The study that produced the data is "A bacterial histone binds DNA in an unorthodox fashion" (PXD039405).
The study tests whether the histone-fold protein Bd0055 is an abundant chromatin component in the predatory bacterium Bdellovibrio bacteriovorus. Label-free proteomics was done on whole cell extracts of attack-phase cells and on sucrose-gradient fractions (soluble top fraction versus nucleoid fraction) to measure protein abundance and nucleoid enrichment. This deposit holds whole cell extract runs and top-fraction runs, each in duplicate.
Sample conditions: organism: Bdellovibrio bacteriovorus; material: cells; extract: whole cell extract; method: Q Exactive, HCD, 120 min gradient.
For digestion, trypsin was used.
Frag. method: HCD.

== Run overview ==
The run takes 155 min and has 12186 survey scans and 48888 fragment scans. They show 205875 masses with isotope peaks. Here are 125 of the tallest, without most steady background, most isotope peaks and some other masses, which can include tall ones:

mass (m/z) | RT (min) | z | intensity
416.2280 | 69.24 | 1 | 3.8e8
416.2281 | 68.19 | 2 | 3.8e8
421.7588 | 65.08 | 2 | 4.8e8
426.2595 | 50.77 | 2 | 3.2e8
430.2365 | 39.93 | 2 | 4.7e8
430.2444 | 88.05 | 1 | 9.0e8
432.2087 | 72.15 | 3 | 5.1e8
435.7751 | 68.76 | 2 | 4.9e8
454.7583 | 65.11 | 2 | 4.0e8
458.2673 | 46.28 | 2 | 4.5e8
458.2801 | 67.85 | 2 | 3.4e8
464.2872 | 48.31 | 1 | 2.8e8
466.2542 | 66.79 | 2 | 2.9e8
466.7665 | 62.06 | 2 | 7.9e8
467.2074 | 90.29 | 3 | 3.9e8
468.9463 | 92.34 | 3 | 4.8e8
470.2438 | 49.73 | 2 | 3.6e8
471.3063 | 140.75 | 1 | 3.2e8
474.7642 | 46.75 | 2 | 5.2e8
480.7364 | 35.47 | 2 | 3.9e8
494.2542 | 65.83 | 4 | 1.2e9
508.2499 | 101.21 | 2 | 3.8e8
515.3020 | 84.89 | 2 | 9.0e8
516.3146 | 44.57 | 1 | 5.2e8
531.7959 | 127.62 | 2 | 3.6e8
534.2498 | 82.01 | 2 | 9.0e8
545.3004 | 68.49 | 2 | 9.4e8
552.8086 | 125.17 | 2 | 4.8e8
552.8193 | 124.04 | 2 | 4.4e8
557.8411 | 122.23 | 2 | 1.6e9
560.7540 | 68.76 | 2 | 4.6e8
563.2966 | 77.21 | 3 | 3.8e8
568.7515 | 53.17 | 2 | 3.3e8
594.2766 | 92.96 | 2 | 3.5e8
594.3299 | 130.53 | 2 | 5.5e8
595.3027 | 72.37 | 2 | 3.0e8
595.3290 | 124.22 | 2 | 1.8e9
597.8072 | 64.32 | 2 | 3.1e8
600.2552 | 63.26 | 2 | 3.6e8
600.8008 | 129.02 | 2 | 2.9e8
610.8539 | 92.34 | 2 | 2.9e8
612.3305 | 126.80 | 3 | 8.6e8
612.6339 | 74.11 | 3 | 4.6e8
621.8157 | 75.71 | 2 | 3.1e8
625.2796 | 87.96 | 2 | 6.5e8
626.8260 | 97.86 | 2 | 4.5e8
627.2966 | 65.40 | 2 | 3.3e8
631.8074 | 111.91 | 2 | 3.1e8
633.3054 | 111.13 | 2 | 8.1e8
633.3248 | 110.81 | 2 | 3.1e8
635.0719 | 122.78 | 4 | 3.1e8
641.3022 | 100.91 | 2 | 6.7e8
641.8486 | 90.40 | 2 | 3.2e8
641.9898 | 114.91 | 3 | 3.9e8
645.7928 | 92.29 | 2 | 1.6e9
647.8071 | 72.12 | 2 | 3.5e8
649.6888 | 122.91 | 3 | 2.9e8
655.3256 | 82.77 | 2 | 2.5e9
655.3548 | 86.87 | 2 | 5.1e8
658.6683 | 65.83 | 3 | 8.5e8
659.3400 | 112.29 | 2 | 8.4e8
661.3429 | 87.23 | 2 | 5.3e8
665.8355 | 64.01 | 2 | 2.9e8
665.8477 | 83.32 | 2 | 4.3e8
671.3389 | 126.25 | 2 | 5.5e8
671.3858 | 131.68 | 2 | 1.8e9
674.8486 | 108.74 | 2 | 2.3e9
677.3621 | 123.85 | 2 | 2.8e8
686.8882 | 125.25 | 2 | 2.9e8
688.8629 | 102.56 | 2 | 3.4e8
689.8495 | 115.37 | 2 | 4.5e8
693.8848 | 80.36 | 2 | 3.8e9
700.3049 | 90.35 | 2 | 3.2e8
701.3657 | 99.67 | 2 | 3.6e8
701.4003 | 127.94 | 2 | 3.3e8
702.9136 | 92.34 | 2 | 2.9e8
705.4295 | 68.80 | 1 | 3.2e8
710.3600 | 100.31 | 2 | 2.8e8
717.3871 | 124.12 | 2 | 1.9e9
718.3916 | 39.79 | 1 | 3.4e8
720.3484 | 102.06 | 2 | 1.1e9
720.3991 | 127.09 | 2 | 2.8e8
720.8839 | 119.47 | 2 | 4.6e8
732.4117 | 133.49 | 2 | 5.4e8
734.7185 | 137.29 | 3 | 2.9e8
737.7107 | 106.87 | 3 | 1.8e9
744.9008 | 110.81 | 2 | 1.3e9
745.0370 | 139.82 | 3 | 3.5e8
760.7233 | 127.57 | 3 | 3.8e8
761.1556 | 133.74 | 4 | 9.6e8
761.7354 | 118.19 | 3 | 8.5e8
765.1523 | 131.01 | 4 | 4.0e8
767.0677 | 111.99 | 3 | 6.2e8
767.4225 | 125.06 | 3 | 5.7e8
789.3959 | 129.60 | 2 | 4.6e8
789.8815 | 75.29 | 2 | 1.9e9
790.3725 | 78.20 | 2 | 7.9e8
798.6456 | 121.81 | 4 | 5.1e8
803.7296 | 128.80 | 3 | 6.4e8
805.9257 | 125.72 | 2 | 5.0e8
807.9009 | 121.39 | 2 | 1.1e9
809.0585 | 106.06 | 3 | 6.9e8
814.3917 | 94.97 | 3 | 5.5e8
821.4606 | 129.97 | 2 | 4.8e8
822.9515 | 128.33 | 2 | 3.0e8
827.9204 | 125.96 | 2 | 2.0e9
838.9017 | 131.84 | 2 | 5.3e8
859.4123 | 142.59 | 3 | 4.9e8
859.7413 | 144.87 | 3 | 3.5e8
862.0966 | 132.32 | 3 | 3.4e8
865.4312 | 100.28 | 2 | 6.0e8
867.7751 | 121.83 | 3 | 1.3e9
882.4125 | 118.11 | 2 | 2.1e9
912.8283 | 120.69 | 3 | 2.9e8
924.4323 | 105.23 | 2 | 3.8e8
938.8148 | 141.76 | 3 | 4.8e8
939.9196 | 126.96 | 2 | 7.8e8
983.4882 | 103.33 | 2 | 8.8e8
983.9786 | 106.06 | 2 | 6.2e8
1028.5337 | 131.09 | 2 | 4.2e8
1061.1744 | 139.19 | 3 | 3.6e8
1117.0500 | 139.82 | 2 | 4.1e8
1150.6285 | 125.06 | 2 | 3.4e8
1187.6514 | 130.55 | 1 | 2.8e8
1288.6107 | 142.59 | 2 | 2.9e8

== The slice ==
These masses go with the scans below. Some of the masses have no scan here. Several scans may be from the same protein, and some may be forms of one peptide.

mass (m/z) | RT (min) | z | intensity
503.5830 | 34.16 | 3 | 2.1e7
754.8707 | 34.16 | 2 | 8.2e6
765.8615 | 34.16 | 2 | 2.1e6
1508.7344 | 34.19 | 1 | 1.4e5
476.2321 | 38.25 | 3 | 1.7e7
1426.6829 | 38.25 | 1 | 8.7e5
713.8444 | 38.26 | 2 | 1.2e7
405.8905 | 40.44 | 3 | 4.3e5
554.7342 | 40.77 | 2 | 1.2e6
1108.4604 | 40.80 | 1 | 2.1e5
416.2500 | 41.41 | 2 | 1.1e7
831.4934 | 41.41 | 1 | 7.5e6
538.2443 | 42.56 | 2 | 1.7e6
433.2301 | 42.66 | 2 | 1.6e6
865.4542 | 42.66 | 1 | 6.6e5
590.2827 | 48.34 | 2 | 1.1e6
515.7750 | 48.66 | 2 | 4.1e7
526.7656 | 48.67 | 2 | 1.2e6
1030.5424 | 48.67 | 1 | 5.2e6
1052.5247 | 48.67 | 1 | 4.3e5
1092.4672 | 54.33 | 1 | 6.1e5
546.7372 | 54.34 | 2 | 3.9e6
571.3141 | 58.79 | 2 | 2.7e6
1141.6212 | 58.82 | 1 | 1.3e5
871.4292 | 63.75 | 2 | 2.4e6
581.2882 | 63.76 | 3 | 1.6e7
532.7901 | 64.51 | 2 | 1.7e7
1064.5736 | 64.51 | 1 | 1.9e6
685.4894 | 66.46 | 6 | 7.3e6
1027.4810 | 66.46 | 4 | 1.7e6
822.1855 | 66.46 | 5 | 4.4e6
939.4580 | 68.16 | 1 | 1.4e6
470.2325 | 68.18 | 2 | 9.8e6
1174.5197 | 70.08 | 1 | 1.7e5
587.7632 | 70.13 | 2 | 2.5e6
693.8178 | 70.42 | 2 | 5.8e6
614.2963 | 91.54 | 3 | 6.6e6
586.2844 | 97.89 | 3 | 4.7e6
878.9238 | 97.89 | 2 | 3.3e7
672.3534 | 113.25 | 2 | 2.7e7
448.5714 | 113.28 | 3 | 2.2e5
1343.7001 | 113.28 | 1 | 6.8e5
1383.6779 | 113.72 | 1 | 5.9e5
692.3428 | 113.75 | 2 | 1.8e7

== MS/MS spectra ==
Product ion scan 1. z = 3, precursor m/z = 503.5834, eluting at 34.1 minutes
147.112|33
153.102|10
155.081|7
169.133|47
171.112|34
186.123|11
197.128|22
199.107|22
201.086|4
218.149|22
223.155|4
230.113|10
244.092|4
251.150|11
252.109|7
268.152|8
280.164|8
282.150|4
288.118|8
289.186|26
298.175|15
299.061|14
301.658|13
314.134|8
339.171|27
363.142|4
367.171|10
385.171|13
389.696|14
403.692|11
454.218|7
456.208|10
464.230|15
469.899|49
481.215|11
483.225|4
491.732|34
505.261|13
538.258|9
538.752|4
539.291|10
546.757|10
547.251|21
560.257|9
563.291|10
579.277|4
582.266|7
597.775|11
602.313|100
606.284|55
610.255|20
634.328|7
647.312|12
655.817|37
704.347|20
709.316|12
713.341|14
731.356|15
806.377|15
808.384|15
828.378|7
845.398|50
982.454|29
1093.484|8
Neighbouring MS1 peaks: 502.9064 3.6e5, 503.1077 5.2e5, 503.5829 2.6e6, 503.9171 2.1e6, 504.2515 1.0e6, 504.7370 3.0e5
Fragment ions:
- y1 +K, 147.112
- y2 +A, 218.149
- y3 +A, 289.186
- y5 +SE, 505.261
- y6 +P, 602.313
- y6^2, 301.658
- y7 +E, 731.356
- y8 +N, 845.398
- y9 +H, 982.454
- y9^2, 491.732
- y11^2 +TQ, 606.284
- y12^2 +V, 655.817
- y13^2 +P, 704.347
- y13^3, 469.899
- b2 +TP, 199.107
- b3 +V, 298.175
- b7^2, 389.696
- b8^2 +E, 454.218
- y7-18, 713.341
- y8-17, 828.378
- y10-17, 1093.484
- y10-18^2, 546.757
- y10-17^2, 547.251
- y11-17^2, 597.775
- b3-18, 280.164
- b6-17, 647.312
- a2, 171.112
- int(PV-28), 169.133
- int(PV), 197.128
- int(EA), 201.086
- int(TQ), 230.113
- int(NE), 244.092
- int(HN), 252.109
- int(SEA), 288.118
- int(EPS), 314.134
- int(TQH), 367.171
- int(PSEA), 385.171
- int(PSEAA), 456.208
- int(TQHN), 481.215
- int(PVTQH), 563.291
Top candidate: TPVTQHNEPSEAAK (confident)
Source protein: A rare lipoprotein A (rlpA, Q6MI39)

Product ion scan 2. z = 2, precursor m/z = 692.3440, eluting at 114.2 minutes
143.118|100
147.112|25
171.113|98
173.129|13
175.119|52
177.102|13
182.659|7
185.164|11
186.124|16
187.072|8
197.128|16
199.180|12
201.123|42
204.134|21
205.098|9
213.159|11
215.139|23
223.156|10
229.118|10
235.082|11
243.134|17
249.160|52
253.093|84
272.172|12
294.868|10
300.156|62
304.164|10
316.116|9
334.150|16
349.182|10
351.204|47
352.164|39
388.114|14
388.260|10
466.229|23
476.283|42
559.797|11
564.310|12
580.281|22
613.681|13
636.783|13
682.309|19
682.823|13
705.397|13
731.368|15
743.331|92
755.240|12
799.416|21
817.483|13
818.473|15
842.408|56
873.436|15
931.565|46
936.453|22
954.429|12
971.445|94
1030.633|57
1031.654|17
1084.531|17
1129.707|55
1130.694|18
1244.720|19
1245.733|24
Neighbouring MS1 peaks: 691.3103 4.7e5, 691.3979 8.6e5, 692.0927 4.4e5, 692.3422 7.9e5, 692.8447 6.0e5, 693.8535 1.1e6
Fragment ions:
- y1 +K, 147.112
- y3 +GF, 351.204
- y4 +D, 466.229
- y5 +N, 580.281
- y6 +Y, 743.331
- y7 +V, 842.408
- y8 +E, 971.445
- y9 +L, 1084.531
- b2 +GL, 171.113
- b3 +E, 300.156
- y8-17, 954.429
- a2, 143.118
Top candidate: GLELEVYNDGFK (confident)
Source protein: Adventurous gliding motility protein U (agmU, Q6MPL7)

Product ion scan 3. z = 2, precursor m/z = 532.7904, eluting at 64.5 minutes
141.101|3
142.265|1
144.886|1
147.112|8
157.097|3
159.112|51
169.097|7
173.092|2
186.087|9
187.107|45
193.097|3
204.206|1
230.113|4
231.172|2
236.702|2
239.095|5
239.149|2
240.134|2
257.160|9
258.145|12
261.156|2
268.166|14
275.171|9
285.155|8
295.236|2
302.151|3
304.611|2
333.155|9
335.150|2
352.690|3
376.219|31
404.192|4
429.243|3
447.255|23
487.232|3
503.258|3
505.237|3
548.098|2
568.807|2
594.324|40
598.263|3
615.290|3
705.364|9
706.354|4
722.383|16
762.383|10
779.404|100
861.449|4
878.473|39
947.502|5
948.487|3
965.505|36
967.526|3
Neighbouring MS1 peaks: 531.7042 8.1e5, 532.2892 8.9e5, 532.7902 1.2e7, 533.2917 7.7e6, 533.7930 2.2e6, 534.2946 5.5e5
Fragment ions:
- y1 +K, 147.112
- y2 +Q, 275.171
- y3 +T, 376.219
- y4 +A, 447.255
- y5 +F, 594.324
- y6 +Q, 722.383
- y7 +G, 779.404
- y8 +V, 878.473
- y9 +S, 965.505
- b2 +VS, 187.107
- y2-18, 257.160
- y2-17, 258.145
- y4-18, 429.243
- y6-18^2, 352.690
- y7-17, 762.383
- y8-17, 861.449
- y9-18, 947.502
- y9-17, 948.487
- b2-18, 169.097
- b3-18, 268.166
- a2, 159.112
- int(VG), 157.097
- int(AT), 173.092
- int(GQ), 186.087
- int(TQ), 230.113
- int(VGQ), 285.155
- int(GQF), 333.155
- int(GQFA), 404.192
Top candidate: VSVGQFATQK (confident)
Source protein: A rare lipoprotein A (rlpA, Q6MI39)

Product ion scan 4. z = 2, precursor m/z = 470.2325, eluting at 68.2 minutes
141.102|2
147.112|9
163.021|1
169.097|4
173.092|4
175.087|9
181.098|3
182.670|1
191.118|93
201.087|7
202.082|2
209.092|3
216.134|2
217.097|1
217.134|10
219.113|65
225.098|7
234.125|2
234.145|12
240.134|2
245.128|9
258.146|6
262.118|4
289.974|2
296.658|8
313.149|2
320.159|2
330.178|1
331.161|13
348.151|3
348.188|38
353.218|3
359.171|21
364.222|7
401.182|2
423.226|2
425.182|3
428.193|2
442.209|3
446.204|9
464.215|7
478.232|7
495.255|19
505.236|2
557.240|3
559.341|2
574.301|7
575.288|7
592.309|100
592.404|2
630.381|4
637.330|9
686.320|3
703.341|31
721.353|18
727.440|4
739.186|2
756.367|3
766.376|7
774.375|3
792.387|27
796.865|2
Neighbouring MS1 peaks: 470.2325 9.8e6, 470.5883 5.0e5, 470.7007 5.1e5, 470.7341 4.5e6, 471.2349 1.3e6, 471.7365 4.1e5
Fragment ions:
- y1 +K, 147.112
- y2 +S, 234.145
- y3 +N, 348.188
- y4 +F, 495.255
- y5 +P, 592.309
- y5^2, 296.658
- y6 +E, 721.353
- y7 +A, 792.387
- b2 +FA, 219.113
- y2-18, 216.134
- y3-18, 330.178
- y3-17, 331.161
- y4-17, 478.232
- y5-18, 574.301
- y6-18, 703.341
- y7-18, 774.375
- a2, 191.118
- a3, 320.159
- int(AE-28), 173.092
- int(AE), 201.087
- int(NS), 202.082
- int(PF-28), 217.134
- int(FN-28), 234.125
- int(PF), 245.128
- int(FN), 262.118
- int(PFN), 359.171
- int(PFNS), 446.204
Top candidate: FAEPFNSK (confident)
Source protein: Adventurous gliding motility protein U (agmU, Q6MPL7)

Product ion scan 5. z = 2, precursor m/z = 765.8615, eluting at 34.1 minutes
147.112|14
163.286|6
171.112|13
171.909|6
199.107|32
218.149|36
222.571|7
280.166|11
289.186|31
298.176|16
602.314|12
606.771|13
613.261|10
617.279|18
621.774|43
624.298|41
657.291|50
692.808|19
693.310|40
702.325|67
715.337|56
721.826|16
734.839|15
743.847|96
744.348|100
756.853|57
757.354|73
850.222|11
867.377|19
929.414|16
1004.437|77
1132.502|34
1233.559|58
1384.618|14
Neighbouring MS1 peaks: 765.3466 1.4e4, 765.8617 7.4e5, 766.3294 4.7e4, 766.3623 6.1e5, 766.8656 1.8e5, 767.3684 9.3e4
Against scan 1, this peptide measures about 21.98 Da heavier. The peaks in common include that scan's b2, b3, y1, y2, y3 and y6. Shifted by that mass, divided by the ion's charge: scan 1's y8 to 867.377, y9 to 1004.437, y11^2 to 617.279, y13^2 to 715.337.
Fragment ions:
- y1 +K, 147.112
- y2 +A, 218.149
- y3 +A, 289.186
- y6 +PSE, 602.314
- y8 +NE(+21.98), 867.377
- y9 +H, 1004.437
- y10 +Q, 1132.502
- y11 +T, 1233.559
- y11^2, 617.279
- y13^2 +PV, 715.337
- b2 +TP, 199.107
- b3 +V, 298.176
- b8, 929.414
- b11^2 +PSE, 621.774
- b12^2 +A, 657.291
- b13 +A, 1384.618
- b13^2, 692.808
- b3-18, 280.166
- b11-17^2, 613.261
- a2, 171.112
- prec-18^2, 756.853
- prec-17^2, 757.354
Top candidate: TPVTQHNEPSEAAK with a sodium ion in place of a proton (+21.982 Da) (unlocalised) (probable)
Source protein: A rare lipoprotein A (rlpA, Q6MI39)

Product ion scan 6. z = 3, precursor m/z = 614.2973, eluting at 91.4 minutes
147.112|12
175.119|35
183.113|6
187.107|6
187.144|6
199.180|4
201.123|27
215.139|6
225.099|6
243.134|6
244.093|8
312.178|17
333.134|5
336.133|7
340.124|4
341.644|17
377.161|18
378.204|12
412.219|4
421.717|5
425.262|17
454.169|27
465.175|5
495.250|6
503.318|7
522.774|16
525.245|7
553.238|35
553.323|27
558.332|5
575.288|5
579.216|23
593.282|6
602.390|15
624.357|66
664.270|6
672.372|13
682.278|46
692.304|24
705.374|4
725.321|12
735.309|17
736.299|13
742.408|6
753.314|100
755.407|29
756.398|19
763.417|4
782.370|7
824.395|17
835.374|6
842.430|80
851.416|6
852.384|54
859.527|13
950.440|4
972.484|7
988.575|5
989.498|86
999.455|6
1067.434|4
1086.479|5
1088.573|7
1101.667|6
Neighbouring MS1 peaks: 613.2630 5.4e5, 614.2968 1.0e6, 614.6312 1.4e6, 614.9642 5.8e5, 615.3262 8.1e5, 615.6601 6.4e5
Fragment ions:
- y1 +R, 175.119
- y2 +H, 312.178
- y3 +I, 425.262
- y4 +Q, 553.323
- y5 +A, 624.357
- y6 +M, 755.407
- y6^2, 378.204
- y7 +S, 842.430
- y7^2, 421.717
- y8 +F, 989.498
- y8^2, 495.250
- y9 +V, 1088.573
- b2 +HS, 225.099
- b3 +D, 340.124
- b4 +N, 454.169
- b5 +V, 553.238
- b6 +E, 682.278
- b6^2, 341.644
- b7 +A, 753.314
- b7^2, 377.161
- b8 +V, 852.384
- b9 +F, 999.455
- b10 +S, 1086.479
- y8-17, 972.484
- b6-18, 664.270
- b6-17^2, 333.134
- b7-18, 735.309
- b7-17, 736.299
- a5, 525.245
- a7, 725.321
- a8, 824.395
Top candidate: HSDNVEAVFSMAQIHR (confident)
Source protein: Adventurous gliding motility protein U (agmU, Q6MPL7)

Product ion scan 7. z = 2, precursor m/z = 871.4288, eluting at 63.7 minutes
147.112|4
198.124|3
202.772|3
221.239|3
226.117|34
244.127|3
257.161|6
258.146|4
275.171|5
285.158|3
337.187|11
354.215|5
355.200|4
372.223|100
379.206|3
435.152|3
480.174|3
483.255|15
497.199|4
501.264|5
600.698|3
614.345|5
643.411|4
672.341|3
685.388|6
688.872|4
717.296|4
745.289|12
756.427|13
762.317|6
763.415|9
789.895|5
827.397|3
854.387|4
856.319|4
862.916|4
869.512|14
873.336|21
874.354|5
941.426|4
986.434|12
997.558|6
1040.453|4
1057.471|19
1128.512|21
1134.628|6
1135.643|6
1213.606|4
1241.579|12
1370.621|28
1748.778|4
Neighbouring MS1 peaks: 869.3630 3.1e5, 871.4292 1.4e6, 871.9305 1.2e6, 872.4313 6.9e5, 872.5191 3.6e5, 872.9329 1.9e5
Fragment ions:
- y1 +K, 147.112
- y2 +Q, 275.171
- y3 +P, 372.223
- y4 +E, 501.264
- y5 +L, 614.345
- y6 +A, 685.388
- y7 +A, 756.427
- y8 +L, 869.512
- y9 +Q, 997.558
- y10 +H, 1134.628
- y12^2 +NQ, 688.872
- y14^2 +SD, 789.895
- b4, 480.174
- b6 +QH, 745.289
- b7 +Q, 873.336
- b8 +L, 986.434
- b9 +A, 1057.471
- b10 +A, 1128.512
- b11 +L, 1241.579
- b12 +E, 1370.621
- y2-18, 257.161
- y2-17, 258.146
- y3-18, 354.215
- y3-17, 355.200
- y4-18, 483.255
- b7-17, 856.319
- b9-17, 1040.453
- a6, 717.296
- prec-17^2, 862.916
- int(PQ-28), 198.124
- int(PQ), 226.117
- int(HQL), 379.206
Top candidate: YSDNQHQLAALEPQK (confident)
Source protein: A rare lipoprotein A (rlpA, Q6MI39)

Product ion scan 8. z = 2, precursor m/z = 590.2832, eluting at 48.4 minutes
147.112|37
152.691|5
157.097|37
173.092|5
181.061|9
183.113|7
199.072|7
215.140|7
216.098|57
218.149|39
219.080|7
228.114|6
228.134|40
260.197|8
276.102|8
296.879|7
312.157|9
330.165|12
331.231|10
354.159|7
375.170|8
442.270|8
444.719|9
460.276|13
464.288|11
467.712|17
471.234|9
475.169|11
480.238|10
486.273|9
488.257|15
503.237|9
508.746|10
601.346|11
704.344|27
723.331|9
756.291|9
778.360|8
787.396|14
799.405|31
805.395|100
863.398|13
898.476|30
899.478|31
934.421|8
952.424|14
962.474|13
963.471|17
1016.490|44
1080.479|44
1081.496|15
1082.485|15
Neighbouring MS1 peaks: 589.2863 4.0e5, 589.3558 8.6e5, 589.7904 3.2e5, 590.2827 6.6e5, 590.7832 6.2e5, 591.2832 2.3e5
Fragment ions:
- y1 +K, 147.112
- y2 +A, 218.149
- y3 +I, 331.231
- y4 +E, 460.276
- y6 +DE, 704.344
- y7 +T, 805.395
- y8 +M(+15.99), 952.424
- y10 +GA, 1080.479
- b2 +VG, 157.097
- b3 +A, 228.134
- b4 +M(+15.99), 375.170
- y4-18, 442.270
- y8-18, 934.421
- y8-18^2, 467.712
- y9-18^2, 503.237
- y10-64, 1016.490
- int(AM(+15.99)), 219.080
- int(GAM(+15.99)), 276.102
- int(TDEE), 475.169
Top candidate: VGAM(+15.99)TDEEIAK (confident)
Source protein: A rare lipoprotein A (rlpA, Q6MI39)

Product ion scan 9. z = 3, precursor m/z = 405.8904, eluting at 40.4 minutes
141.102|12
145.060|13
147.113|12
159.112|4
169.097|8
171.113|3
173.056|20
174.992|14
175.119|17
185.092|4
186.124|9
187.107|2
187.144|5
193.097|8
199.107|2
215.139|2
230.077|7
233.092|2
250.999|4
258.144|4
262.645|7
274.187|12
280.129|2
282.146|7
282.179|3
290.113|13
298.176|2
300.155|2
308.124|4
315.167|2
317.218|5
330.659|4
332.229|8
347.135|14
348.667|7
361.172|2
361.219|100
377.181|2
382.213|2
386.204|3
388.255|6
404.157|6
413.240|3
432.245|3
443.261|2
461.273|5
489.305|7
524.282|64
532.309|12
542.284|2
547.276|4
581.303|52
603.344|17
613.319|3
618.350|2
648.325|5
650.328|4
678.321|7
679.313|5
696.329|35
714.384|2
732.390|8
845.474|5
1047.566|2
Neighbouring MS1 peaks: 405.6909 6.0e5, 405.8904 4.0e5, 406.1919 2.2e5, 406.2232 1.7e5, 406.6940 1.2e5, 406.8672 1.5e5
Fragment ions:
- y1 +K, 147.113
- y2 +K(+57.02), 332.229
- y3 +E, 461.273
- y4 +A, 532.309
- y5 +A, 603.344
- y6 +E, 732.390
- y7 +L, 845.474
- y9 +TT, 1047.566
- y9^2, 524.282
- y10^3 +P, 382.213
- b2 +AP, 169.097
- b6, 613.319
- y3-18, 443.261
- y4-17^2, 258.144
- y6-18, 714.384
- a2, 141.102
- int(PTT-18), 282.146
- int(PTT), 300.155
- int(AEK(+57.02)), 386.204
- int(PTTL), 413.240
- int(PTTLE), 542.284
Top candidate: APTTLEAAEK(+57.02)K (likely); APTTLEAAEKK(+57.02) (unlikely)
Source protein: A rare lipoprotein A (rlpA, Q6MI39)

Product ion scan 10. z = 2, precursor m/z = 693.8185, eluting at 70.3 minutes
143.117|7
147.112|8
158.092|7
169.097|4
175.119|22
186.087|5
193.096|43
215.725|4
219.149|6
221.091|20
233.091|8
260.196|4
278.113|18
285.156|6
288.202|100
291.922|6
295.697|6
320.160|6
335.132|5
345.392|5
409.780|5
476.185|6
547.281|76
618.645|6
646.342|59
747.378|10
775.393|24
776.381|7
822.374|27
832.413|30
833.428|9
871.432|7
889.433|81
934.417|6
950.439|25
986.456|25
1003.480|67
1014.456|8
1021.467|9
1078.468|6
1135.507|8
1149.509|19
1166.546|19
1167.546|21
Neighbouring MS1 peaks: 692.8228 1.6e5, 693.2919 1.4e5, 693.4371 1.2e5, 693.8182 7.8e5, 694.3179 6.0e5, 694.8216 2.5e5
Fragment ions:
- y1 +R, 175.119
- y2 +I, 288.202
- y5 +GSD, 547.281
- y6 +V, 646.342
- y7 +E, 775.393
- y8 +G, 832.413
- y9 +G, 889.433
- y10 +N, 1003.480
- y11 +Y, 1166.546
- b2 +GY, 221.091
- y1-17, 158.092
- y9-18, 871.432
- y10-17, 986.456
- y11-17, 1149.509
- a2, 193.096
- int(YN), 278.113
- int(YNG), 335.132
- y11 iso1, 1167.546
Top candidate: GYYNGGEVGSDIR (confident)
Source protein: Adventurous gliding motility protein U (agmU, Q6MPL7)

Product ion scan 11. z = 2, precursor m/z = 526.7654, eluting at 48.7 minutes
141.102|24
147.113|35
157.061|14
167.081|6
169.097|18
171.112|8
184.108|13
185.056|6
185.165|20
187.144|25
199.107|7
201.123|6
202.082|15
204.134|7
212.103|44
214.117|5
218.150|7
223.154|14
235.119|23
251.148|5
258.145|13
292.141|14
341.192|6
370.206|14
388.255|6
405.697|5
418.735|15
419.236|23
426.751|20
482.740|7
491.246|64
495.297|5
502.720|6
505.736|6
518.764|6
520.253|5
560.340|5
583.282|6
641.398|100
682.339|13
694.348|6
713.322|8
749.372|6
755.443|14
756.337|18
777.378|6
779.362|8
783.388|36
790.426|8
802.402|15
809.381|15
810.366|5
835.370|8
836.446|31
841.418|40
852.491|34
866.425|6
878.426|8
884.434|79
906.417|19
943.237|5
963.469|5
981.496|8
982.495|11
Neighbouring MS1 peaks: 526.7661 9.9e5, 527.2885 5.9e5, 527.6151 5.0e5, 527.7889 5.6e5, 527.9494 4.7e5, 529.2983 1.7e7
Fragment ions:
- y1 +K, 147.113
- y6, 682.339
- y7 +T, 783.388
- y8 +T, 884.434
- y9 +P, 981.496
- y9^2, 491.246
- b2 +AP, 169.097
- b8, 777.378
- b9 +E, 906.417
- y2-18, 258.145
- y8-18, 866.425
- y9-18, 963.469
- a2, 141.102
- a9, 878.426
Top candidate: APTTLEAAEK and a sodium ion in place of a proton (+21.982 Da), position not fixed by the fragments (probable)
Source protein: A rare lipoprotein A (rlpA, Q6MI39)

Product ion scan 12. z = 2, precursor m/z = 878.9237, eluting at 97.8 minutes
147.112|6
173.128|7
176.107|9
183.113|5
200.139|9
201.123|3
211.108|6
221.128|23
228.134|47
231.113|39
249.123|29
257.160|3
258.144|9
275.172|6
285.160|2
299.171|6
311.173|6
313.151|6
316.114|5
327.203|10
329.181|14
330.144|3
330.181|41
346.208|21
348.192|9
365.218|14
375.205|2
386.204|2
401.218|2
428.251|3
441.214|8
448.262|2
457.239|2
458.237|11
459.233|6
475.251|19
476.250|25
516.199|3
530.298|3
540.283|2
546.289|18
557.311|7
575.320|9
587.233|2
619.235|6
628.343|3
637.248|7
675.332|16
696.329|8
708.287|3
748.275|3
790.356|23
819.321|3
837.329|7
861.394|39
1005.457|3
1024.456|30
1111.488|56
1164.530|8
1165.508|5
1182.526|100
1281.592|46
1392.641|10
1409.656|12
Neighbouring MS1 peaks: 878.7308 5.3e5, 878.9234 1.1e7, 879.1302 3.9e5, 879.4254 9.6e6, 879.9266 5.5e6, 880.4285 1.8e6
Fragment ions:
- y1 +K, 147.112
- y2 +Q, 275.172
- y3 +A, 346.208
- y4 +E, 475.251
- y5 +A, 546.289
- y6 +E, 675.332
- y7 +D, 790.356
- y8 +A, 861.394
- y9 +Y, 1024.456
- y10 +S, 1111.488
- y11 +A, 1182.526
- y12 +V, 1281.592
- y13 +Q, 1409.656
- b2 +FT, 249.123
- b3 +V, 348.192
- b4 +Q, 476.250
- b5 +V, 575.320
- y2-18, 257.160
- y2-17, 258.144
- y3-17, 329.181
- y4-18, 457.239
- y11-17, 1165.508
- y13-18^2, 696.329
- b2-18, 231.113
- b3-18, 330.181
- b4-18, 458.237
- b5-18, 557.311
- b6-18, 628.343
- a2, 221.128
- int(TV-28), 173.128
- int(TV-18), 183.113
- int(VQ-28), 200.139
- int(TV), 201.123
- int(VQ), 228.134
- int(QVA), 299.171
- int(ADE), 316.114
- int(VQV), 327.203
- int(QVAS), 386.204
- int(TVQV), 428.251
Top candidate: FTVQVASYADEAEAQK (confident)
Source protein: A rare lipoprotein A (rlpA, Q6MI39)

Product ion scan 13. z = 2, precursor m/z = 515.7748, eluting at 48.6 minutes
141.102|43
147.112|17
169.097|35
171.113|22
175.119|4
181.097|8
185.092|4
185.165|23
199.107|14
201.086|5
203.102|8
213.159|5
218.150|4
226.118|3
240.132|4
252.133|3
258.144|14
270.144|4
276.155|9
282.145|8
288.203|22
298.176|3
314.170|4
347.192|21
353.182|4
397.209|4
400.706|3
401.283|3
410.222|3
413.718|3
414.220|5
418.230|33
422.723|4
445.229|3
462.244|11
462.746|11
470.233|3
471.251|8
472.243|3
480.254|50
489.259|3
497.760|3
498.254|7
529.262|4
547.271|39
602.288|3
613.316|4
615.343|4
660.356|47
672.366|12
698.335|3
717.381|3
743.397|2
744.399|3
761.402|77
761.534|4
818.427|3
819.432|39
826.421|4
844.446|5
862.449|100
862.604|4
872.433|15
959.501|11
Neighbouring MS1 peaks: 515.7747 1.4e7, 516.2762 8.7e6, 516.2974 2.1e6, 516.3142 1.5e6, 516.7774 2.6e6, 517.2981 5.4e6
Against scan 11, this peptide measures about 21.98 Da lighter. Shared peaks include that scan's b2 and y1. Moved by the same mass, divided by the ion's charge: scan 11's y6 to 660.356, y7 to 761.402, y8 to 862.449, y9 to 959.501, y9^2 to 480.254.
Fragment ions:
- y1 +K, 147.112
- y2 +E, 276.155
- y3 +A, 347.192
- y4 +A, 418.230
- y5 +E, 547.271
- y6 +L, 660.356
- y7 +T, 761.402
- y8 +T, 862.449
- y9 +P, 959.501
- y9^2, 480.254
- b2 +AP, 169.097
- b3 +T, 270.144
- b6 +TLE, 613.316
- y2-18, 258.144
- y5-18, 529.262
- y7-18, 743.397
- y8-18, 844.446
- y8-18^2, 422.723
- y9-18^2, 471.251
- b3-18, 252.133
- b4-18, 353.182
- a2, 141.102
- int(PT-28), 171.113
- int(PT-18), 181.097
- int(TT-18), 185.092
- int(PT), 199.107
- int(EA), 201.086
- int(TT), 203.102
- int(LEA), 314.170
- int(TTLE), 445.229
Top candidate: APTTLEAAEK (confident)
Source protein: A rare lipoprotein A (rlpA, Q6MI39)

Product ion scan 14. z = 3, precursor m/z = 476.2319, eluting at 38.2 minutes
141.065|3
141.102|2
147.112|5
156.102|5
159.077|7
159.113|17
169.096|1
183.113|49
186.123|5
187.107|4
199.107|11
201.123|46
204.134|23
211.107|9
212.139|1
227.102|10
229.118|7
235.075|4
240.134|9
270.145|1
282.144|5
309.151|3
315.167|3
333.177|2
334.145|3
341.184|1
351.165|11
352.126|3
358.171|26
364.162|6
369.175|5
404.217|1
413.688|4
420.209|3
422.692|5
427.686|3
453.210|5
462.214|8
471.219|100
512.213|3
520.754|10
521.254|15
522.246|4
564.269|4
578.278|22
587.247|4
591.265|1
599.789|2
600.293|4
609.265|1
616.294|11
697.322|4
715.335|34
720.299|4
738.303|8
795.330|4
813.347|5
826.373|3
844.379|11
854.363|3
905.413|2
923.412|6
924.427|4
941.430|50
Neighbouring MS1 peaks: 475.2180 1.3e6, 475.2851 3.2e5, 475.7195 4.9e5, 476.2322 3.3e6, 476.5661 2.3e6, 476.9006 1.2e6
Fragment ions:
- y1 +K, 147.112
- y2 +G, 204.134
- y3 +E, 333.177
- y4 +S, 420.209
- y5 +T, 521.254
- y6 +G, 578.278
- y7 +H, 715.335
- y7^2, 358.171
- y8 +E, 844.379
- y8^2, 422.692
- y9 +P, 941.430
- y9^2, 471.219
- y10^2 +V, 520.754
- y11^2 +S, 564.269
- y12^2 +A, 599.789
- b2 +EV, 229.118
- y2-18, 186.123
- y2-17, 187.107
- y3-18, 315.167
- y7-18, 697.322
- y8-18, 826.373
- y8-18^2, 413.688
- y9-18, 923.412
- y9-18^2, 462.214
- b2-18, 211.107
- b3-18, 282.144
- b4-18, 369.175
- a2, 201.123
- int(AS-18), 141.065
- int(AS), 159.077
- int(PE-28), 199.107
- int(PE), 227.102
- int(PEH), 364.162
- int(PEHGTS), 609.265
Top candidate: EVASVPEHGTSEGK (confident)
Source protein: A rare lipoprotein A (rlpA, Q6MI39)

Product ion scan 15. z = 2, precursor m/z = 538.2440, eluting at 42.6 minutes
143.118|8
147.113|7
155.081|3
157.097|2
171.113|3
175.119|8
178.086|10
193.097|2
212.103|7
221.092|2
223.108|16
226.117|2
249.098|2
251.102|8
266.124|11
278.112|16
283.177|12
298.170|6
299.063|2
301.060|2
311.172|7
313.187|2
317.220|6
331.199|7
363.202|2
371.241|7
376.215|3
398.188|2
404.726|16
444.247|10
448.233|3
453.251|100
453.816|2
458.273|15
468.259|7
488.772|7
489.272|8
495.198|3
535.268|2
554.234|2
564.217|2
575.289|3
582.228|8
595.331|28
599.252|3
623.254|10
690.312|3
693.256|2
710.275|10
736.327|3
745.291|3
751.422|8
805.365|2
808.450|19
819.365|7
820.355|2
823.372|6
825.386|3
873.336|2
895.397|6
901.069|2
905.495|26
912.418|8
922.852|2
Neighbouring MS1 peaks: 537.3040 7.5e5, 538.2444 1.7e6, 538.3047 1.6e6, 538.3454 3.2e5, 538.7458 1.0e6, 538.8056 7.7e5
Relative to scan 7, this peptide measures about 666.37 Da lighter. The peaks in common include that scan's b6 and b7. Moved by the same mass: scan 7's y10 to 468.259 (y4 here).
Fragment ions:
- y3 +QLA, 331.199
- y4 +H, 468.259
- y7 +DNQ, 825.386
- y8 +S, 912.418
- b2 +YS, 251.102
- b6, 745.291
- b7 +Q, 873.336
- y3-18, 313.187
- y4-17^2, 226.117
- y8-17, 895.397
- a2, 223.108
Top candidate: YSDNQHQLA (likely)
Source protein: A rare lipoprotein A (rlpA, Q6MI39), if the peptide is right

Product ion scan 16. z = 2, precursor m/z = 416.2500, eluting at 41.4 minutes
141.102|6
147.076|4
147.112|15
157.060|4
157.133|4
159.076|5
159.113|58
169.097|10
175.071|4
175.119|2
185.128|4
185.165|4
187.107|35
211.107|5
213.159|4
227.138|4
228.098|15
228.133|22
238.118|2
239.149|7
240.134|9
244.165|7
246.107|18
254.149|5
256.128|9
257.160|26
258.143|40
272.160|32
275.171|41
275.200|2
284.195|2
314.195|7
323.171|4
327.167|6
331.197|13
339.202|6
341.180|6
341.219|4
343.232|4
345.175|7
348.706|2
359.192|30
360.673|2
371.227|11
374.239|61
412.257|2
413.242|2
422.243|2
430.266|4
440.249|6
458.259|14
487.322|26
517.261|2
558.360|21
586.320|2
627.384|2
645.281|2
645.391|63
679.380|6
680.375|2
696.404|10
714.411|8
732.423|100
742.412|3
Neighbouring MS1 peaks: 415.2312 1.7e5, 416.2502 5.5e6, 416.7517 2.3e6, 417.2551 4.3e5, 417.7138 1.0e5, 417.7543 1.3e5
Fragment ions:
- y1 +K, 147.112
- y2 +Q, 275.171
- y3 +V, 374.239
- y4 +I, 487.322
- y4^2, 244.165
- y5 +A, 558.360
- y6 +S, 645.391
- y7 +S, 732.423
- b2 +VS, 187.107
- b4 +SA, 345.175
- b5 +I, 458.259
- y2-18, 257.160
- y2-17, 258.143
- y6-18, 627.384
- y6-18^2, 314.195
- y7-18, 714.411
- b2-18, 169.097
- b3-18, 256.128
- b4-18, 327.167
- b5-18, 440.249
- a2, 159.113
- a5, 430.266
- int(SS-28), 147.076
- int(SS-18), 157.060
- int(AI-28), 157.133
- int(SA), 159.076
- int(SS), 175.071
- int(AI), 185.128
- int(IV-28), 185.165
- int(IV), 213.159
- int(SSA-18), 228.098
- int(VQ), 228.133
- int(SSA), 246.107
- int(SAI-18), 254.149
- int(SAI), 272.160
- int(AIV), 284.195
- int(IVQ), 341.219
- int(SSAI), 359.192
- int(SAIV), 371.227
- int(AIVQ), 412.257
Top candidate: VSSAIVQK (confident)
Source protein: A rare lipoprotein A (rlpA, Q6MI39)

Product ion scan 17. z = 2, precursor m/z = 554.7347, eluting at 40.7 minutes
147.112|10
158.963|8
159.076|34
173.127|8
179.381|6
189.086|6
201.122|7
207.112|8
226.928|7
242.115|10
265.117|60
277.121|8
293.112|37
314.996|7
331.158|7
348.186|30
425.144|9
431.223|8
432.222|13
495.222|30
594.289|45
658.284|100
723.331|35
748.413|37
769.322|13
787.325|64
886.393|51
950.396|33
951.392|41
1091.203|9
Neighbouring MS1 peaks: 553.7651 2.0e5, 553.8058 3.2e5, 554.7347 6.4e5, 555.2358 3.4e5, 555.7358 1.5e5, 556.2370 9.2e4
Fragment ions:
- y1 +K, 147.112
- y3 +NS, 348.186
- y4 +M(+15.99), 495.222
- y5 +Y, 658.284
- y6 +E, 787.325
- y7 +Y, 950.396
- b2 +SA, 159.076
- y3-17, 331.158
- y4-64, 431.223
- y5-64, 594.289
- y6-64, 723.331
- y6-18, 769.322
- y7-64, 886.393
- int(YE-28), 265.117
- int(YE), 293.112
- int(YM(+15.99)N), 425.144
Top candidate: SAYEYM(+15.99)NSK (confident)
Source protein: Adventurous gliding motility protein U (agmU, Q6MPL7)

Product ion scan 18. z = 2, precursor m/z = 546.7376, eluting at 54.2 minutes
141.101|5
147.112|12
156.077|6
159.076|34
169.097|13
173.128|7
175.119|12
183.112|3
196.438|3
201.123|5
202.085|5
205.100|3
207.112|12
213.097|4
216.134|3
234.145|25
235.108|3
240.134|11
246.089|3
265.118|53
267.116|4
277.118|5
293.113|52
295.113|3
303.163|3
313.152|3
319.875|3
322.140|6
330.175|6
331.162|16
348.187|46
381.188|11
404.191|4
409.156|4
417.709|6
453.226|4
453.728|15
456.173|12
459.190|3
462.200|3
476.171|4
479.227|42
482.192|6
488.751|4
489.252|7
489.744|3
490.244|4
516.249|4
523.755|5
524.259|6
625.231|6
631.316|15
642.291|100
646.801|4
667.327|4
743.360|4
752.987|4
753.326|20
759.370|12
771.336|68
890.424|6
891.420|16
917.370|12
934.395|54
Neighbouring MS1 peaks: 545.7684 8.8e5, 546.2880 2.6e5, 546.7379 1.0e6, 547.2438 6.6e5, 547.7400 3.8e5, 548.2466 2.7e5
Relative to scan 17, the neutral mass is about 15.99 Da lighter. Shared peaks include scan 17's b2, y1 and y3. Shifted by that mass: that scan's y4 to 479.227, y5 to 642.291, y6 to 771.336, y7 to 934.395.
Fragment ions:
- y1 +K, 147.112
- y2 +S, 234.145
- y3 +N, 348.187
- y4 +M, 479.227
- y5 +Y, 642.291
- y6 +E, 771.336
- y7 +Y, 934.395
- b2 +SA, 159.076
- b3 +Y, 322.140
- y2-18, 216.134
- y3-18, 330.175
- y3-17, 331.162
- y4-17, 462.200
- y6-18, 753.326
- y7-17, 917.370
- y7-17^2, 459.190
- int(AY-28), 207.112
- int(AY), 235.108
- int(MN), 246.089
- int(YE-28), 265.118
- int(YM-28), 267.116
- int(YE), 293.113
- int(YM), 295.113
- int(YMN), 409.156
- int(YEY), 456.173
Top candidate: SAYEYMNSK (confident)
Source protein: Adventurous gliding motility protein U (agmU, Q6MPL7)

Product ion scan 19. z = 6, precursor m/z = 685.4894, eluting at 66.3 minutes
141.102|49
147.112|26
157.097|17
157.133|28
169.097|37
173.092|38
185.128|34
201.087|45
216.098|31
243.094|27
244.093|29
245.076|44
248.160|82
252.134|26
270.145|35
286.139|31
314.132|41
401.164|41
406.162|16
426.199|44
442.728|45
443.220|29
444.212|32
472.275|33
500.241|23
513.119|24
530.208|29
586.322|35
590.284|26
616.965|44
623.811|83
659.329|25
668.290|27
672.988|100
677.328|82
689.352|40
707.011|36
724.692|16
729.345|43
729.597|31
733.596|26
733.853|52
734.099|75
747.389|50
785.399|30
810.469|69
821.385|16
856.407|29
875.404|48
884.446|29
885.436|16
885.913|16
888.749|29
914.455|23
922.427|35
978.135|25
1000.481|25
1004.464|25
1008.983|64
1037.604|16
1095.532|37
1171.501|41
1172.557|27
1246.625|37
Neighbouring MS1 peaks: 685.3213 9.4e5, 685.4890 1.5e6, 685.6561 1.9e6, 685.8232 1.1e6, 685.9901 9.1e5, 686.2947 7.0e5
Fragment ions:
- y1 +K, 147.112
- y2 +T, 248.160
- y7, 747.389
- y8 +H, 884.446
- y8^2, 442.728
- y12, 1246.625
- y12^2, 623.811
- y13^2 +A, 659.329
- y17^2, 856.407
- y18^3 +H, 616.965
- y20^2 +PA, 1008.983
- y20^3, 672.988
- b2 +LA, 185.128
- b4 +EE, 443.220
- b5 +F, 590.284
- b6 +V, 689.352
- b8 +AD, 875.404
- b9 +E, 1004.464
- y20-17^2, 1000.481
- a2, 157.133
- int(ATP-18), 252.134
- int(ATP), 270.145
- int(VAD), 286.139
- int(EEF), 406.162
Top candidate: LAEEFVADEATPATTENEATPAHGEHAAPAGHHGEIAETK picked at isotope +1 (probable)
Source protein: A rare lipoprotein A (rlpA, Q6MI39)

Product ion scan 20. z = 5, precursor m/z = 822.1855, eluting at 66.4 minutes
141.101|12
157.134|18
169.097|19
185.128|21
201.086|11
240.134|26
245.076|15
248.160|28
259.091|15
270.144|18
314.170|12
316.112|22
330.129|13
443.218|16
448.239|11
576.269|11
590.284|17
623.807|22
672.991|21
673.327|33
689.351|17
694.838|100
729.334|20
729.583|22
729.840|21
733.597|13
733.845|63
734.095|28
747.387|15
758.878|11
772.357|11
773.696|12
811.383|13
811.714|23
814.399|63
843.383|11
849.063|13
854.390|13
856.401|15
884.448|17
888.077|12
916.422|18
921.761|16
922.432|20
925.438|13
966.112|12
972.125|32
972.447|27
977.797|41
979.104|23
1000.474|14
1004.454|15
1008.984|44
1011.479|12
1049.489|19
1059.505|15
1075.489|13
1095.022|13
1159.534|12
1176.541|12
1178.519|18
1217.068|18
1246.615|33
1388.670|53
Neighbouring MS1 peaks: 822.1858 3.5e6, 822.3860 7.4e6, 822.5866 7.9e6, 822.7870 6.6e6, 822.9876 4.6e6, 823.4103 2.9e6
Fragment ions:
- y2 +TK, 248.160
- y4 +AE, 448.239
- y7 +GEI, 747.387
- y8 +H, 884.448
- y12, 1246.615
- y12^2, 623.807
- y14 +AA, 1388.670
- y14^2, 694.838
- y17^2 +GEH, 856.401
- y20^2 +PAH, 1008.984
- y20^3, 672.991
- y21^2 +T, 1059.505
- y22^2 +A, 1095.022
- y23^2 +E, 1159.534
- y24^3 +N, 811.383
- y25^3 +E, 854.390
- y26^3 +T, 888.077
- y27^3 +T, 921.761
- y29^3 +PA, 977.797
- y30^3 +T, 1011.479
- b2 +LA, 185.128
- b3 +E, 314.170
- b4 +E, 443.218
- b5 +F, 590.284
- b6 +V, 689.351
- b9 +ADE, 1004.454
- b10 +A, 1075.489
- b11 +T, 1176.541
- y6-17, 673.327
- y18-17^2, 916.422
- y20-17^2, 1000.474
- a2, 157.134
- int(PA-28), 141.101
- int(PA), 169.097
- int(AE), 201.086
- int(AAP), 240.134
- int(DE), 245.076
- int(EE), 259.091
- int(ATP), 270.144
- int(ADE), 316.112
- int(AEE), 330.129
- y24^3 iso1, 811.714
Top candidate: LAEEFVADEATPATTENEATPAHGEHAAPAGHHGEIAETK (confident)
Source protein: A rare lipoprotein A (rlpA, Q6MI39)

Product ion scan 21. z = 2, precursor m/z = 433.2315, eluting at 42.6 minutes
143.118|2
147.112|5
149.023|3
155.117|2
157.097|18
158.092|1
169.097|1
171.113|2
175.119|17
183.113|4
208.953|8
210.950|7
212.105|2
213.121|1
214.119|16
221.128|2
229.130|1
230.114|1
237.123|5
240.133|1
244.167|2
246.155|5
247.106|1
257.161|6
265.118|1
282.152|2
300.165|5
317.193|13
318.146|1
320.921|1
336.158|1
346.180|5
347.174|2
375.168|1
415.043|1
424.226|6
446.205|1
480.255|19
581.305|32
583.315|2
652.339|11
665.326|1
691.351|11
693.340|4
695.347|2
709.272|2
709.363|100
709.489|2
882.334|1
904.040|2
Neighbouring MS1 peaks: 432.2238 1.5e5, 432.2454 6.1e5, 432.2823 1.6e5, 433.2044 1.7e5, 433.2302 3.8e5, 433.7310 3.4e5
Fragment ions:
- y1 +R, 175.119
- y2 +A, 246.155
- y3 +A, 317.193
- y4 +Y, 480.255
- y5 +T, 581.305
- y6 +A, 652.339
- y7 +G, 709.363
- b2 +GV, 157.097
- b3 +G, 214.119
- y1-17, 158.092
- y2-17, 229.130
- y3-17, 300.165
- y5-18^2, 282.152
- y7-18^2, 346.180
- prec-18^2, 424.226
- int(GAT-18), 212.105
- int(GAT), 230.114
- int(TY-28), 237.123
- int(TY-18), 247.106
- int(TY), 265.118
- int(ATY-18), 318.146
- int(ATY), 336.158
Top candidate: GVGATYAAR (confident)
Source protein: Adventurous gliding motility protein U (agmU, Q6MPL7)

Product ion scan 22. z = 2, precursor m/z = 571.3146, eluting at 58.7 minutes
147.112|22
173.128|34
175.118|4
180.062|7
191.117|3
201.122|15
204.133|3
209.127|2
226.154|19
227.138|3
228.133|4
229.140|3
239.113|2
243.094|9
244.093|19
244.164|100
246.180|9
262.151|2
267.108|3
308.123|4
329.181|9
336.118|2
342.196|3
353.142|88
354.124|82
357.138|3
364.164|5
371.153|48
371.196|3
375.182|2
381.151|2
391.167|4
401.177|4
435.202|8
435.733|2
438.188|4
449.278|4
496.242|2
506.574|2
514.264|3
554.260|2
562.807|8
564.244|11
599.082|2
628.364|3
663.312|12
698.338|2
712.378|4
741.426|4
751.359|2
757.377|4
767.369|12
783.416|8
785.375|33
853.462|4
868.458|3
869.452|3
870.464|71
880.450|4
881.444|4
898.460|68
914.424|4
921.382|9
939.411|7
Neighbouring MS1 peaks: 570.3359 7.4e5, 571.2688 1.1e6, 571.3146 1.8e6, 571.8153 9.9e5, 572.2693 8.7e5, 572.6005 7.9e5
Fragment ions:
- y1 +K, 147.112
- y2 +P, 244.164
- y6, 628.364
- y8^2 +RL, 449.278
- b3 +EDR, 401.177
- b4 +L, 514.264
- b6 +PS, 698.338
- b7 +S, 785.375
- b8 +L, 898.460
- y2-18, 226.154
- y2-17, 227.138
- b7-18, 767.369
- b8-18, 880.450
- a7, 757.377
- a8, 870.464
Top candidate: EDRLPSSLPK (confident)
Source protein: A rare lipoprotein A (rlpA, Q6MI39)
Likely interfering peptide: YHHLDDASIVEAC(+57.02)GK (3+, m/z 572.27): y2 204.133, y3 364.164, y4 435.202, b3 438.188, y5 564.244, y6 663.312

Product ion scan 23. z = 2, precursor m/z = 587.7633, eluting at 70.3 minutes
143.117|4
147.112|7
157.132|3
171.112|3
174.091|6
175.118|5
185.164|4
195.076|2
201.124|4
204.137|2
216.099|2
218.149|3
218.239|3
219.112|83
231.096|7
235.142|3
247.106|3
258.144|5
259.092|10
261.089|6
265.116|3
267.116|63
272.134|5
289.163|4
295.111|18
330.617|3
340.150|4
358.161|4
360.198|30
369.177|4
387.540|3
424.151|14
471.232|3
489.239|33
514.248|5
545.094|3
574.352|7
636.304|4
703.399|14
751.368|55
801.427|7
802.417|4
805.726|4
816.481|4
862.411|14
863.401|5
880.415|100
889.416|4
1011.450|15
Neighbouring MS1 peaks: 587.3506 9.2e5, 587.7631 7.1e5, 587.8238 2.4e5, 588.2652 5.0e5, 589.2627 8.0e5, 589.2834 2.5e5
Fragment ions:
- y1 +R, 175.118
- y3 +GG, 289.163
- y4 +A, 360.198
- y5 +E, 489.239
- y7 +YV, 751.368
- y8 +E, 880.415
- y9 +M, 1011.450
- b2 +YM, 295.111
- b3 +E, 424.151
- y3-17, 272.134
- y5-18, 471.232
- a2, 267.116
- int(ME), 261.089
Top candidate: YMEYVEAGGR (confident)
Source protein: Adventurous gliding motility protein U (agmU, Q6MPL7)

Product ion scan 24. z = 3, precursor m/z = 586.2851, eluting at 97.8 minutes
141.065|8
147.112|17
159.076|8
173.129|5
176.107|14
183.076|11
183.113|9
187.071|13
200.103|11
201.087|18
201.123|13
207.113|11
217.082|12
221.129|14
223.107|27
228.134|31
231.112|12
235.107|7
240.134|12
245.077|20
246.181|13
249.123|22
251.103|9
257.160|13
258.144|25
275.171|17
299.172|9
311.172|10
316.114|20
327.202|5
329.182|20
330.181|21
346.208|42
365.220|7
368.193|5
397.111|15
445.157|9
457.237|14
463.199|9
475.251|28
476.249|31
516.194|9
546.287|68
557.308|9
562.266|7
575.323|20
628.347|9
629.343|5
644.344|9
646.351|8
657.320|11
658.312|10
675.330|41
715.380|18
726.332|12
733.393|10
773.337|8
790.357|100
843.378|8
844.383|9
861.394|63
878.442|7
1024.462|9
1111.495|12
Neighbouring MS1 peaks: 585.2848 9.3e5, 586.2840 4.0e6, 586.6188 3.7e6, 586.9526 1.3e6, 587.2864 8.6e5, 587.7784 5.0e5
The same neutral mass as scan 12, in a different charge state and at about the same time. The peaks in common include that scan's y3, y4, y5, y6, y7, y8, y9 and y10.
Fragment ions:
- y1 +K, 147.112
- y2 +Q, 275.171
- y3 +A, 346.208
- y4 +E, 475.251
- y5 +A, 546.287
- y6 +E, 675.330
- y7 +D, 790.357
- y8 +A, 861.394
- y9 +Y, 1024.462
- y10 +S, 1111.495
- b2 +FT, 249.123
- b4 +VQ, 476.249
- b5 +V, 575.323
- b6 +A, 646.351
- b7 +S, 733.393
- y2-18, 257.160
- y2-17, 258.144
- y3-17, 329.182
- y4-18, 457.237
- y6-18, 657.320
- y7-17, 773.337
- y8-18, 843.378
- b2-18, 231.112
- b3-18, 330.181
- b5-18, 557.308
- b6-18, 628.347
- b7-18, 715.380
- b8-18, 878.442
- a2, 221.129
- int(AS-18), 141.065
- int(AS), 159.076
- int(TV-28), 173.129
- int(EA-18), 183.076
- int(TV-18), 183.113
- int(AD), 187.071
- int(AQ), 200.103
- int(EA), 201.087
- int(TV), 201.123
- int(YA-28), 207.113
- int(DE-28), 217.082
- int(SY-28), 223.107
- int(VQ), 228.134
- int(YA), 235.107
- int(DE), 245.077
- int(SY), 251.103
- int(QVA), 299.172
- int(ADE), 316.114
- int(VQV), 327.202
- int(DEAE), 445.157
- y8-18 iso1, 844.383
Top candidate: FTVQVASYADEAEAQK (confident)
Source protein: A rare lipoprotein A (rlpA, Q6MI39)

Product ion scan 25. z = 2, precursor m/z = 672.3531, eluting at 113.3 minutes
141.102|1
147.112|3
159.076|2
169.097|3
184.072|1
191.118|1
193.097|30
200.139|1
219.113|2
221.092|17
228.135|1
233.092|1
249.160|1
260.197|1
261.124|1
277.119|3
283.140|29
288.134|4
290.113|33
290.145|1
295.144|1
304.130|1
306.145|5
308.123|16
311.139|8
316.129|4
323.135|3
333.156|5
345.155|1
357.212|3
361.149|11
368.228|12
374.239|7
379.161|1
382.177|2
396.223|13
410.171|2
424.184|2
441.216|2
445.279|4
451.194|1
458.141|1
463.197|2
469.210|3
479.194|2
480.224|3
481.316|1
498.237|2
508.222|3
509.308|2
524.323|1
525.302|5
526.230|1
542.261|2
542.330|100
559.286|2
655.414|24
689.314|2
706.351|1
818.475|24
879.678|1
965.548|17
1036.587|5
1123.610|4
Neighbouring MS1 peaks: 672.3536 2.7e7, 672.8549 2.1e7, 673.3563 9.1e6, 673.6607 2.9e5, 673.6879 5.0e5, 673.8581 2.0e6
Fragment ions:
- y1 +K, 147.112
- y2 +I, 260.197
- y3 +N, 374.239
- y4 +A, 445.279
- y5 +P, 542.330
- y6 +I, 655.414
- y7 +Y, 818.475
- y8 +F, 965.548
- y9 +A, 1036.587
- y10 +S, 1123.610
- b2 +GY, 221.092
- b3 +S, 308.123
- b4 +A, 379.161
- b5 +F, 526.230
- y3-17, 357.212
- y5-17, 525.302
- b3-18, 290.113
- b4-18, 361.149
- b5-18, 508.222
- a2, 193.097
- a5, 498.237
- int(PA-28), 141.102
- int(SA), 159.076
- int(PA), 169.097
- int(AF-28), 191.118
- int(NI-28), 200.139
- int(AF), 219.113
- int(NI), 228.135
- int(PAN), 283.140
- int(SAF-18), 288.134
- int(SAF), 306.145
- int(FY), 311.139
- int(AFY), 382.177
- int(IPAN), 396.223
- int(YSAF), 469.210
Top candidate: GYSAFYIPANIK (confident)
Source protein: A rare lipoprotein A (rlpA, Q6MI39)

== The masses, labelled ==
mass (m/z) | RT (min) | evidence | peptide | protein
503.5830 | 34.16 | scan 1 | TPVTQHNEPSEAAK | rlpA
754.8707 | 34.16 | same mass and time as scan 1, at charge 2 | TPVTQHNEPSEAAK | rlpA
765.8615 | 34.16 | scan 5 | TPVTQHNEPSEAAK plus a sodium ion in place of a proton (+21.982 Da), site not determined | rlpA
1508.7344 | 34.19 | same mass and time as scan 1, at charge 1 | TPVTQHNEPSEAAK | rlpA
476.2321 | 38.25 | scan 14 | EVASVPEHGTSEGK | rlpA
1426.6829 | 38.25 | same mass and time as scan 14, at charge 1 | EVASVPEHGTSEGK | rlpA
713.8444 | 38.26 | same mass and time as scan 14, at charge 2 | EVASVPEHGTSEGK | rlpA
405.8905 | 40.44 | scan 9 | APTTLEAAEK(+57.02)K (site uncertain) | rlpA
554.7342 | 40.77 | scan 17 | SAYEYM(+15.99)NSK | agmU
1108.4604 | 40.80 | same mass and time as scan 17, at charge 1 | SAYEYM(+15.99)NSK | agmU
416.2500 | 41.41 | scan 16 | VSSAIVQK | rlpA
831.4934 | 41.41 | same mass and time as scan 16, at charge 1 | VSSAIVQK | rlpA
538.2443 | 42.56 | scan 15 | YSDNQHQLA (uncertain) | rlpA, if the peptide is right
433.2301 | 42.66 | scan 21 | GVGATYAAR | agmU
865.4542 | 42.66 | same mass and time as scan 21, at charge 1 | GVGATYAAR | agmU
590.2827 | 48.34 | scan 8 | VGAM(+15.99)TDEEIAK | rlpA
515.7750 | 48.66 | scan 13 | APTTLEAAEK | rlpA
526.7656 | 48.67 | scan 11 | APTTLEAAEK plus a sodium ion in place of a proton (+21.982 Da), site not determined | rlpA
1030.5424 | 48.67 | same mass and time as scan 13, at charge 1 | APTTLEAAEK | rlpA
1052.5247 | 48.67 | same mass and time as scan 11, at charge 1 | APTTLEAAEK with a sodium ion in place of a proton (+21.982 Da) (unlocalised) | rlpA
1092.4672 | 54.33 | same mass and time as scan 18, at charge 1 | SAYEYMNSK | agmU
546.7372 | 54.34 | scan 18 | SAYEYMNSK | agmU
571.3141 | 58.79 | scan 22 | EDRLPSSLPK | rlpA
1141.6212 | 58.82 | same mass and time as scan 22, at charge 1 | EDRLPSSLPK | rlpA
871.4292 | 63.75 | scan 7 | YSDNQHQLAALEPQK | rlpA
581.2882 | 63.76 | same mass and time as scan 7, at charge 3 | YSDNQHQLAALEPQK | rlpA
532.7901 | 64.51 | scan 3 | VSVGQFATQK | rlpA
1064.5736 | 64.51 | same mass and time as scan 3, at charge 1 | VSVGQFATQK | rlpA
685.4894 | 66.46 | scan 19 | LAEEFVADEATPATTENEATPAHGEHAAPAGHHGEIAETK picked at isotope +1 | rlpA
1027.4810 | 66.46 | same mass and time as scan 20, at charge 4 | LAEEFVADEATPATTENEATPAHGEHAAPAGHHGEIAETK | rlpA
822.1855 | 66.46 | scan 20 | LAEEFVADEATPATTENEATPAHGEHAAPAGHHGEIAETK | rlpA
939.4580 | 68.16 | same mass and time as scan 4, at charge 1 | FAEPFNSK | agmU
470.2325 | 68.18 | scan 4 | FAEPFNSK | agmU
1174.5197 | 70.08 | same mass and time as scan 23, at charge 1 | YMEYVEAGGR | agmU
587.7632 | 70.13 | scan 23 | YMEYVEAGGR | agmU
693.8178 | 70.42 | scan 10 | GYYNGGEVGSDIR | agmU
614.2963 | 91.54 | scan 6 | HSDNVEAVFSMAQIHR | agmU
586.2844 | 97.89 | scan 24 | FTVQVASYADEAEAQK | rlpA
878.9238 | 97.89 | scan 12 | FTVQVASYADEAEAQK | rlpA
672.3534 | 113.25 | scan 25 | GYSAFYIPANIK | rlpA
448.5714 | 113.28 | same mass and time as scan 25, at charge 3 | GYSAFYIPANIK | rlpA
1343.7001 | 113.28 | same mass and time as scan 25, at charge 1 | GYSAFYIPANIK | rlpA
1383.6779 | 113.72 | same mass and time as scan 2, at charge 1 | GLELEVYNDGFK | agmU
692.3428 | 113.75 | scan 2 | GLELEVYNDGFK | agmU

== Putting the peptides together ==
- Scans 1, 3, 5, 7, 8, 9, 11, 12, 13, 14, 16, 19, 20, 22, 24 and 25: 12 peptides of A rare lipoprotein A (rlpA, Q6MI39). These scans cover residues 37-51, 59-123, 144-157, 164-174, 179-188, 198-213, 222-233, 240-249 and 264-271 of its 274 residues. Scan 15 may belong here too.
- Scans 2, 4, 6, 10, 17, 18, 21 and 23: 7 peptides of Adventurous gliding motility protein U (agmU, Q6MPL7). These scans cover residues 818-833, 845-854, 899-907, 1004-1011, 1023-1043 and 1047-1059 of its 1066 residues.